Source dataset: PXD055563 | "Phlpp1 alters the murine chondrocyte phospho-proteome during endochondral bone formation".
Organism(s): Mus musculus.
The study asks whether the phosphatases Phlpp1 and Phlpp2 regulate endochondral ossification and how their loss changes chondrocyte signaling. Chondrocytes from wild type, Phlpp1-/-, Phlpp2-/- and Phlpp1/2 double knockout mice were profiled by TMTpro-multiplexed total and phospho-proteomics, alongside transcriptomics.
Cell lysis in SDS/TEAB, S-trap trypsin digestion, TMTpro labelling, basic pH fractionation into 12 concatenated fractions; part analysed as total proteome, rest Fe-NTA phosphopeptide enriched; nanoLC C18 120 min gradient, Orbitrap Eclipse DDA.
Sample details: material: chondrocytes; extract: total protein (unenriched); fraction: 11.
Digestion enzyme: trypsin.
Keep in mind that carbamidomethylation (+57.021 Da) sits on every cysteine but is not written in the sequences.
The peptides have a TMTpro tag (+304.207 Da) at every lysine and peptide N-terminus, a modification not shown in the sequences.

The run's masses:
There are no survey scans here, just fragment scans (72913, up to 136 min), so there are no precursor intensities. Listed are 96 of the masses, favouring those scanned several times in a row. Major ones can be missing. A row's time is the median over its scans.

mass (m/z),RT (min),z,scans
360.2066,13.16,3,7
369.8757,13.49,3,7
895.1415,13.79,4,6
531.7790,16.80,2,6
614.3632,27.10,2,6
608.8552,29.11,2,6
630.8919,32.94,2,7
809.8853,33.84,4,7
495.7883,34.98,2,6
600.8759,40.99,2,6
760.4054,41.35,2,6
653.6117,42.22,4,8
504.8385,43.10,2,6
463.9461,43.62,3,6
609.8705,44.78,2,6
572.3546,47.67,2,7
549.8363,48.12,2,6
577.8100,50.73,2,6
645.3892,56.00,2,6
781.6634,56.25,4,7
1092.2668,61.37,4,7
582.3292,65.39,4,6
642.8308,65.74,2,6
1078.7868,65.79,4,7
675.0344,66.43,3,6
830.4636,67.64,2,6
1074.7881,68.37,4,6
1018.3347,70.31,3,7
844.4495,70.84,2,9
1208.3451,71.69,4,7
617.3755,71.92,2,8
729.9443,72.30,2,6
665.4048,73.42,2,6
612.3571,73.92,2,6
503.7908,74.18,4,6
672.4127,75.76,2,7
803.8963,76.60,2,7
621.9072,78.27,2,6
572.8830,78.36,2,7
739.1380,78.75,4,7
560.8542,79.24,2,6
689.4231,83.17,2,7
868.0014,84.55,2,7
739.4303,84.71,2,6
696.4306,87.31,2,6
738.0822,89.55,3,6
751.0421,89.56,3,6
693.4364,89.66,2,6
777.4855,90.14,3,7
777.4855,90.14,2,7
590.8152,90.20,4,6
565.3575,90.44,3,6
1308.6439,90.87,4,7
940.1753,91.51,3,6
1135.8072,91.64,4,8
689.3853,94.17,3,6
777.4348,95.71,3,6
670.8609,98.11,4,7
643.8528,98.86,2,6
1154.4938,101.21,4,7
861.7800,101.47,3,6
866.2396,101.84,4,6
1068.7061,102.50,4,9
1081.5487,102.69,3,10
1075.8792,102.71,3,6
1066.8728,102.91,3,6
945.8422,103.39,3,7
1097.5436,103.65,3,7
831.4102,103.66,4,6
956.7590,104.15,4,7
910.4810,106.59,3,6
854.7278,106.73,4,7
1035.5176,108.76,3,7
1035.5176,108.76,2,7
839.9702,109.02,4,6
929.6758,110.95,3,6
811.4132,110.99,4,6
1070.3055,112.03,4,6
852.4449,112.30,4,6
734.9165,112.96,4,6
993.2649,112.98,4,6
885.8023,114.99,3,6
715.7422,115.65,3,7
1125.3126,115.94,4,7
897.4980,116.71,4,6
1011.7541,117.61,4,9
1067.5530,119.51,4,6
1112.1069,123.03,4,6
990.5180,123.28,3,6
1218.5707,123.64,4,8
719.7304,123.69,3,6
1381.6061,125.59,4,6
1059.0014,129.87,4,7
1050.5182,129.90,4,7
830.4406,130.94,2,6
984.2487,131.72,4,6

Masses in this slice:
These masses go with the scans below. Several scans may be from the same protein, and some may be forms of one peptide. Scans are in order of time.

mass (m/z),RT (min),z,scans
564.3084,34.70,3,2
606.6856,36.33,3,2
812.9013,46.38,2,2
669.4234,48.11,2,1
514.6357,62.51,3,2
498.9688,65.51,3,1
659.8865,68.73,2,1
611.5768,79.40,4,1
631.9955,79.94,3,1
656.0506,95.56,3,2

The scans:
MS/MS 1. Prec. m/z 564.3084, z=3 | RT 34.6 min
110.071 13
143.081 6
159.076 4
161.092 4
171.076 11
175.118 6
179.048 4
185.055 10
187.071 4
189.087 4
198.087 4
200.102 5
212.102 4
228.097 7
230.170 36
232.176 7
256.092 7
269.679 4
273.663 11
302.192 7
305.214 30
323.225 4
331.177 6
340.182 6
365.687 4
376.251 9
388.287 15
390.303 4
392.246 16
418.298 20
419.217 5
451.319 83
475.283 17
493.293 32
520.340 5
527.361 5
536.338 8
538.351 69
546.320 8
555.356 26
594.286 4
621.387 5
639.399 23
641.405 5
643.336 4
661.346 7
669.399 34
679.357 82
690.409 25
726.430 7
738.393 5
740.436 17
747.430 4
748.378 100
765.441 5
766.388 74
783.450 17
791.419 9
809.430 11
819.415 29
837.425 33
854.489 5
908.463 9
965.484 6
Suggested sequence: STADSAAGSTSK (prob. 99%)
Fragment matches: y1 +K = 451.319, y2 +S = 538.351, y2²⁺ = 269.679, y3 +T = 639.399, y4 +S = 726.430, y5 +G = 783.450, y6 +A = 854.489, b1 +S = 392.246, b2 +T = 493.293, b4 +AD = 679.357, b5 +S = 766.388, b6 +A = 837.425, b7 +A = 908.463, b8 +G = 965.484, y2-H2O = 520.340, y3-H2O = 621.387, y5-H2O = 765.441, b2-H2O = 475.283, b3-H2O = 546.320, b4-H2O = 661.346, b5-H2O = 748.378, b6-H2O = 819.415, a3 = 536.338, a5 = 738.393, a6 = 809.430, int AA = 143.081, int SA = 159.076, int ST-CO = 161.092, int ST-H2O = 171.076, int AD = 187.071, int ST = 189.087, int AAG = 200.102, tag ion = 305.214

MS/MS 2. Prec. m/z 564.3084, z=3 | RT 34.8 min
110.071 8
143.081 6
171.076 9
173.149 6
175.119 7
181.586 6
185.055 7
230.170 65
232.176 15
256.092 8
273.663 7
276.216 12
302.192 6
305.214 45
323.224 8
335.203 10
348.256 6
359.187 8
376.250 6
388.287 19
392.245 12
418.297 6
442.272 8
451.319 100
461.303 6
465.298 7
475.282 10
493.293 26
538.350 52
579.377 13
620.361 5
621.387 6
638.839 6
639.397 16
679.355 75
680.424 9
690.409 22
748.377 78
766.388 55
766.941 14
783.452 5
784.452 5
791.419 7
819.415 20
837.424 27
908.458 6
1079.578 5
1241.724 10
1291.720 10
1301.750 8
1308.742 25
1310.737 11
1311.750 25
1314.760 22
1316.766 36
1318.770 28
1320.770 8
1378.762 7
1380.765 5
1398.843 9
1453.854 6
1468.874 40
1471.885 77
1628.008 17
Same precursor as scan 1 and at about the same time. Shared peaks include scan 1's b4, b5, b6, b7, y1, y2, y3 and y5.
Suggested sequence: STADSAAGSTSK (prob. 99%)
Fragment matches: y1 +K = 451.319, y2 +S = 538.350, y3 +T = 639.397, y5 +GS = 783.452, b1 +S = 392.245, b2 +T = 493.293, b4 +AD = 679.355, b5 +S = 766.388, b6 +A = 837.424, b7 +A = 908.458, y3-H2O = 621.387, b2-H2O = 475.282, b5-H2O = 748.377, b6-H2O = 819.415, a2 = 465.298, int AA = 143.081, tag ion = 305.214

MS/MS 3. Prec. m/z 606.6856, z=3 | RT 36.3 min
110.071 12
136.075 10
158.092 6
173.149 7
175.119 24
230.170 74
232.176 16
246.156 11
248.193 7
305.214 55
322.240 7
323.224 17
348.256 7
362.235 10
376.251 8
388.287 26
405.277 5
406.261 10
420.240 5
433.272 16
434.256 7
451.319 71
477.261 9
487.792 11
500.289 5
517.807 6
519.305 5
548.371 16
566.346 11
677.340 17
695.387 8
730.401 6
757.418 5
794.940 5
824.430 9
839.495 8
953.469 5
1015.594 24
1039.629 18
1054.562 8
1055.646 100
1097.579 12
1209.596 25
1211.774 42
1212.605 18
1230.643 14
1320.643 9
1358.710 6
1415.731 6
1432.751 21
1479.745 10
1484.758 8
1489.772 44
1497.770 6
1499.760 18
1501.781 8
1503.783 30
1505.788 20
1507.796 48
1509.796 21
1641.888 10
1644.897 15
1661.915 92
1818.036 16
Suggested sequence: QKEEEDK (prob. 90%)
Fragment matches: y1 +K = 451.319, y2 +D = 566.346, y3 +E = 695.387, y4 +E = 824.430, y5 +E = 953.469, b1 +Q = 433.272, a1 = 405.277, p = 1818.036, tag ion = 305.214

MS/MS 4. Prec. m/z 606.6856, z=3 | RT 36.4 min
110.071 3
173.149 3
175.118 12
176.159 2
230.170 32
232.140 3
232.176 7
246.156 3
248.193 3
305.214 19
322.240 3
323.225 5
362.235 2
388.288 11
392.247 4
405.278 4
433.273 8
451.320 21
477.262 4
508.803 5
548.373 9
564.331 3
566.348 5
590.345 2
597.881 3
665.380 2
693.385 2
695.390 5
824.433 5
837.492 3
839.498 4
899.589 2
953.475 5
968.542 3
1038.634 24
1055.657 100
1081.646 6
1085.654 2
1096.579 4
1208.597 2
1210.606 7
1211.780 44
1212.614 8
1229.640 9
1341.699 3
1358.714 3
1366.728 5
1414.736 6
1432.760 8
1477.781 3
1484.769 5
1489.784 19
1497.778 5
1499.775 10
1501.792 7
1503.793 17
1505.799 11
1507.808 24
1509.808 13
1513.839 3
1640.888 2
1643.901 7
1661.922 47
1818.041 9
Same precursor as scan 3 and at about the same time. Shared peaks include that scan's b1, y1, y2, y3, y4 and y5.
Suggested sequence: QKEEEDK (prob. 90%)
Fragment matches: y1 +K = 451.320, y2 +D = 566.348, y3 +E = 695.390, y4 +E = 824.433, y5 +E = 953.475, b1 +Q = 433.273, a1 = 405.278, p = 1818.041, tag ion = 305.214

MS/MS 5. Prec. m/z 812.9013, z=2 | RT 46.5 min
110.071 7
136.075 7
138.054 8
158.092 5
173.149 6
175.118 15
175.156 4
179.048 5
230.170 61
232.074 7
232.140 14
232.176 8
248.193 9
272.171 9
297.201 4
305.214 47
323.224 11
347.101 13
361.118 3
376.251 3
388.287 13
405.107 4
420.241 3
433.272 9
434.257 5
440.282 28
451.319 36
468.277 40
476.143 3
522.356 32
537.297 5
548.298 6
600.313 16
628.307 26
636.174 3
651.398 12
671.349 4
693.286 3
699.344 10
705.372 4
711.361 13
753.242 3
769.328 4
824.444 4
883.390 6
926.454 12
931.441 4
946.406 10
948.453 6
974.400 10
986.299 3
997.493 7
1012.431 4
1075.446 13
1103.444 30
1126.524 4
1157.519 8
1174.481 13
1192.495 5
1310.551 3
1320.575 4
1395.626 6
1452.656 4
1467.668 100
Suggested sequence: YCADCEAK (prob. 99%)
Fragment matches: y1 +K = 451.319, y2 +A = 522.356, y3 +E = 651.398, y5 +DC = 926.454, y6 +A = 997.493, y7 +C = 1157.519, b1 +Y = 468.277, b2 +C = 628.307, b3 +A = 699.344, b5 +DC = 974.400, b6 +E = 1103.444, b7 +A = 1174.481, a1 = 440.282, a2 = 600.313, a3 = 671.349, a5 = 946.406, a6 = 1075.446, int CAD = 347.101, int CEA = 361.118, int DCE = 405.107, int ADCE = 476.143, imm(Y) = 136.075, tag ion = 305.214

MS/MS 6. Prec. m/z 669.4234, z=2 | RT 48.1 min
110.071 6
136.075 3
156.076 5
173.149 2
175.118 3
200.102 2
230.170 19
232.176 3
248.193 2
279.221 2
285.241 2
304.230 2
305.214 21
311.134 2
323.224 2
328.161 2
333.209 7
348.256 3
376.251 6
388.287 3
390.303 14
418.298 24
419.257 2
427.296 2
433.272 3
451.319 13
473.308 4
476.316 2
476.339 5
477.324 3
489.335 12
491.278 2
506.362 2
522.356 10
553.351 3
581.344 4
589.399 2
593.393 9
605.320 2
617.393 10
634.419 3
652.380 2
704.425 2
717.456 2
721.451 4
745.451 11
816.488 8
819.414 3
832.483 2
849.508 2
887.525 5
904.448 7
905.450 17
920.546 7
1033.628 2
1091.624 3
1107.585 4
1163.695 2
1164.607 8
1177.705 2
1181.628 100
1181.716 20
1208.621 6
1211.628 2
Suggested sequence: IAQQAAK (prob. 85%); else LAQQAAK (prob. 15%)
Fragment matches, taking the likeliest candidate: y1 +K = 451.319, y2 +A = 522.356, y3 +A = 593.393, y4 +Q = 721.451, y5 +Q = 849.508, y6 +A = 920.546, b1 +I = 418.298, b2 +A = 489.335, b3 +Q = 617.393, b4 +Q = 745.451, b5 +A = 816.488, b6 +A = 887.525, y4-NH3 = 704.425, y5-NH3 = 832.483, a1 = 390.303, a3 = 589.399, a4 = 717.456, int AQQ = 328.161, tag ion = 305.214

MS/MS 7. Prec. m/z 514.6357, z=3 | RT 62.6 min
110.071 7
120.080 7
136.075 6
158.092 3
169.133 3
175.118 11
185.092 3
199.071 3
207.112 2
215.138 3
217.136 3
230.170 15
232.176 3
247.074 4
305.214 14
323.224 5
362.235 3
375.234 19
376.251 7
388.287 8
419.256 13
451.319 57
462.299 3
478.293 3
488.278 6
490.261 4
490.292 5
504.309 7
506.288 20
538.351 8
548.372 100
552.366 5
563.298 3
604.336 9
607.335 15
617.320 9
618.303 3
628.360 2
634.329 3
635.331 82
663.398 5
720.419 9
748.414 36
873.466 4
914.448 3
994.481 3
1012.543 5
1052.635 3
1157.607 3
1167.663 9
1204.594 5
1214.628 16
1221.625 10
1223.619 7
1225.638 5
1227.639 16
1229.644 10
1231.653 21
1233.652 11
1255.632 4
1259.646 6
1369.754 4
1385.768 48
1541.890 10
Suggested sequence: WKEDLSR (prob. 45%)
Fragment matches: y1 +R = 175.118, y3 +LS = 375.234, y4 +D = 490.261, b2²⁺ +WK = 462.299, b3 +E = 1052.635, b4 +D = 1167.663, y1-NH3 = 158.092, p = 1541.890, tag ion = 305.214
Likely also present: NSELMDPK/3 at m/z 514.62, with y1 = 451.319, b2 = 506.288, y2 = 548.372, b3 = 635.331, y3 = 663.398, b4 = 748.414, b6 = 994.481

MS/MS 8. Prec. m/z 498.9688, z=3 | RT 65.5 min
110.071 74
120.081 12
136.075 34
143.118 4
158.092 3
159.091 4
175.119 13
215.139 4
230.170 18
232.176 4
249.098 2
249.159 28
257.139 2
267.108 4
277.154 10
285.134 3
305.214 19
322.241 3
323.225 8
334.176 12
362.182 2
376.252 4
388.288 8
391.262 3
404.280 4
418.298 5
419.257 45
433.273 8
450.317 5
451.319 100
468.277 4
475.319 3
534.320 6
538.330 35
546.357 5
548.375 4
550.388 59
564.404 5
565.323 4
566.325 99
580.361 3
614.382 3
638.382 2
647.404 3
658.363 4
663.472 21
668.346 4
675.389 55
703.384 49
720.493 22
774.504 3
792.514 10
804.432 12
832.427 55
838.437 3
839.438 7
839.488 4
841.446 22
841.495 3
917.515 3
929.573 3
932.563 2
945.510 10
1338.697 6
Suggested sequence: NFHELVK (prob. 99%)
Fragment matches: y1 +K = 451.319, y2 +V = 550.388, y3 +L = 663.472, y4 +E = 792.514, y5 +H = 929.573, b1 +N = 419.257, b2 +F = 566.325, b3 +H = 703.384, b4 +E = 832.427, b5 +L = 945.510, y4-H2O = 774.504, a1 = 391.262, a2 = 538.330, a3 = 675.389, a4 = 804.432, a5 = 917.515, int HE-H2O = 249.098, int FH-CO = 257.139, int HE = 267.108, int FH = 285.134, imm(H) = 110.071, imm(F) = 120.081, tag ion = 305.214

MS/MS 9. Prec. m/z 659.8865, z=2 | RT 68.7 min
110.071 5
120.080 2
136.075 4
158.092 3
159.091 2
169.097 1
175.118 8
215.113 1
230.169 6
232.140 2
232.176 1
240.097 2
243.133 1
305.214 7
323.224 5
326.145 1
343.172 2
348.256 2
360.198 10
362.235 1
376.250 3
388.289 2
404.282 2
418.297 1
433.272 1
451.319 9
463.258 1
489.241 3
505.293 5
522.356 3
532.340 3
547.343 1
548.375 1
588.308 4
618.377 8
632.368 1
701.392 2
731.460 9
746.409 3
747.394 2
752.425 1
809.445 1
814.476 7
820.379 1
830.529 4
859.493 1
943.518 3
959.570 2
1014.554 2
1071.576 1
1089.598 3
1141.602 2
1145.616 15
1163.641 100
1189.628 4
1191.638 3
Suggested sequence: AELLVEQGR (prob. 99%)
Fragment matches: y1 +R = 175.118, y2 +G = 232.140, y3 +Q = 360.198, y4 +E = 489.241, y5 +V = 588.308, y6 +L = 701.392, y7 +L = 814.476, y8 +E = 943.518, b1 +A = 376.250, b2 +E = 505.293, b3 +L = 618.377, b4 +L = 731.460, b5 +V = 830.529, b6 +E = 959.570, y1-NH3 = 158.092, y2-NH3 = 215.113, y3-NH3 = 343.172, y8-H2O²⁺ = 463.258, a1 = 348.256, tag ion = 305.214

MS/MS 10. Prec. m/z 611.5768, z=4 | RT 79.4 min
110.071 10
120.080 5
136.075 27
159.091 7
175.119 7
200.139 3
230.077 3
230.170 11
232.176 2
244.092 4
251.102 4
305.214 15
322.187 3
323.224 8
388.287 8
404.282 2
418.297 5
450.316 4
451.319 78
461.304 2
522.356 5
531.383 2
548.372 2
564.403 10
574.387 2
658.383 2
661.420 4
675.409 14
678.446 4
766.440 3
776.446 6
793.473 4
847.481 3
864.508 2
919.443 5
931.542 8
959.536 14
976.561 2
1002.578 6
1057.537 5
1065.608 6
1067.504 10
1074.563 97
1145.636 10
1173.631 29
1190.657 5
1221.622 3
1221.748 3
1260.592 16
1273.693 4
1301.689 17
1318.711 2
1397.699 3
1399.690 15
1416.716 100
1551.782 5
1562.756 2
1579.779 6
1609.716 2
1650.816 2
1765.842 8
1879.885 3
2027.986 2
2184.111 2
Suggested sequence: RVDFHDVQDYADNIK (prob. 99%)
Fragment matches: y1 +K = 451.319, y2 +I = 564.403, y3 +N = 678.446, y4 +D = 793.473, y5 +A = 864.508, b3 +RVD = 675.409, b5 +FH = 959.536, b6 +D = 1074.563, b7 +V = 1173.631, b8 +Q = 1301.689, b9 +D = 1416.716, b10 +Y = 1579.779, b11 +A = 1650.816, b12 +D = 1765.842, b13 +N = 1879.885, y3-NH3 = 661.420, y4-NH3 = 776.446, y5-NH3 = 847.481, b3-NH3 = 658.383, b6-NH3 = 1057.537, b9-NH3 = 1399.690, b10-NH3 = 1562.756, a5 = 931.542, a7 = 1145.636, a8 = 1273.693, a10 = 1551.782, int DN = 230.077, int QD = 244.092, imm(H) = 110.071, imm(F) = 120.080, imm(Y) = 136.075, tag ion = 305.214

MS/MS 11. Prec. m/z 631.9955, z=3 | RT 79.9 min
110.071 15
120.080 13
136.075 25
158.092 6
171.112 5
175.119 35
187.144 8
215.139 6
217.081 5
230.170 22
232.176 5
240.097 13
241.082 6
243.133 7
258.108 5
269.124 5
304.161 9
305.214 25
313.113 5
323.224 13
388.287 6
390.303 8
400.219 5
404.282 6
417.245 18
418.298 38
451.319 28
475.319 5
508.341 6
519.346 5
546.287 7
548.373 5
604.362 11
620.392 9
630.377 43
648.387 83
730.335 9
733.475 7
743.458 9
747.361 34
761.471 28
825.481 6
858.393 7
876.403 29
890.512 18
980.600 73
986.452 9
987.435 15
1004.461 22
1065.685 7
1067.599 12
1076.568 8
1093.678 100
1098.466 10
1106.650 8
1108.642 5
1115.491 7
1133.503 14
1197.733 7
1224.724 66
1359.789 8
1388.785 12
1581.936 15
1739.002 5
Suggested sequence: LETLEQENSELER (prob. 99%)
Fragment matches: y1 +R = 175.119, y2 +E = 304.161, y3 +L = 417.245, y4 +E = 546.287, y6 +NS = 747.361, y7 +E = 876.403, y8 +Q = 1004.461, y9 +E = 1133.503, b1 +L = 418.298, b3 +ET = 648.387, b4 +L = 761.471, b5 +E = 890.512, y1-NH3 = 158.092, y3-NH3 = 400.219, y6-NH3 = 730.335, y7-H2O = 858.393, y8-H2O = 986.452, y8-NH3 = 987.435, y9-H2O = 1115.491, b3-H2O = 630.377, b4-H2O = 743.458, a1 = 390.303, a2 = 519.346, a3 = 620.392, a4 = 733.475, int TL-CO = 187.144, int TL = 215.139, int SE = 217.081, int EQ-H2O = 240.097, int LE = 243.133, int EQ = 258.108, tag ion = 305.214

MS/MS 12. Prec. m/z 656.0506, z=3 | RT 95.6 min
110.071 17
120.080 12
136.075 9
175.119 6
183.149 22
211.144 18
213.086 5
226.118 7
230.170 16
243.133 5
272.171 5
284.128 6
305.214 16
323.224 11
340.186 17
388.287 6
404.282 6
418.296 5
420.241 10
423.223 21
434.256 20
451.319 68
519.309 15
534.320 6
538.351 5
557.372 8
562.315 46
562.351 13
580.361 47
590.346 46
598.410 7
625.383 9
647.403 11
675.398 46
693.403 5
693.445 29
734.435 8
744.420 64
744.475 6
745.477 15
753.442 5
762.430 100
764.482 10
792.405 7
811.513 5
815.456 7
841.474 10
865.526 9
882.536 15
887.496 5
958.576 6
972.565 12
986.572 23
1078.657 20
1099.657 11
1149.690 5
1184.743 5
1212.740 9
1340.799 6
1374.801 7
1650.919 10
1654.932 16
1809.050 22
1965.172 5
Suggested sequence: EQISPLETALEK (prob. 99%)
Fragment matches: y1 +K = 451.319, y2 +E = 580.361, y3 +L = 693.445, y4 +A = 764.482, y5 +T = 865.526, b1 +E = 434.256, b2 +Q = 562.315, b3 +I = 675.398, b4 +S = 762.430, b6 +PL = 972.565, y2-H2O = 562.351, b4-H2O = 744.420, b5-H2O = 841.474, a2 = 534.320, a3 = 647.403, a4 = 734.435, int PL-CO = 183.149, int PL = 211.144, int LE = 243.133, int PLE = 340.186, tag ion = 305.214
Likely also present: RIPWELLQSSK/3 at m/z 655.73, with y2 = 538.351, y3 = 625.383, y4 = 753.442, b5 = 986.572, b6 = 1099.657, b7 = 1212.740, b8 = 1340.799

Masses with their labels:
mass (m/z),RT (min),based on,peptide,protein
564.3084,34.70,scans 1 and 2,STADSAAGSTSK,Ccdc88a
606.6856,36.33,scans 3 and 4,QKEEEDK,Bms1
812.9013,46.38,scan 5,YCADCEAK,Smap1
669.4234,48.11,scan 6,IAQQAAK,Rad50 (or a close relative)
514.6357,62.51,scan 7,WKEDLSR (only a guess),"Bms1, if the peptide is right"
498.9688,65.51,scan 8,NFHELVK,Rad50
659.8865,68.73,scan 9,AELLVEQGR,Rad50
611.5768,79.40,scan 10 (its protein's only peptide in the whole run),RVDFHDVQDYADNIK,Rab24 (rests on one peptide)
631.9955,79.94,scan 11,LETLEQENSELER,Ccdc88a
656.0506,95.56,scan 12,EQISPLETALEK,Rad50

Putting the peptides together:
- Scans 1, 2 and 11: 2 peptides of Girdin (Ccdc88a, Q5SNZ0). These scans cover residues 481-492 and 658-670 of its 1873 residues.
- Scans 6, 8, 9 and 12: 4 peptides of DNA repair protein RAD50 (Rad50, P70388). These scans cover residues 344-352, 395-401, 809-815 and 910-921 of its 1312 residues. 1 of the peptides could also come from a close relative.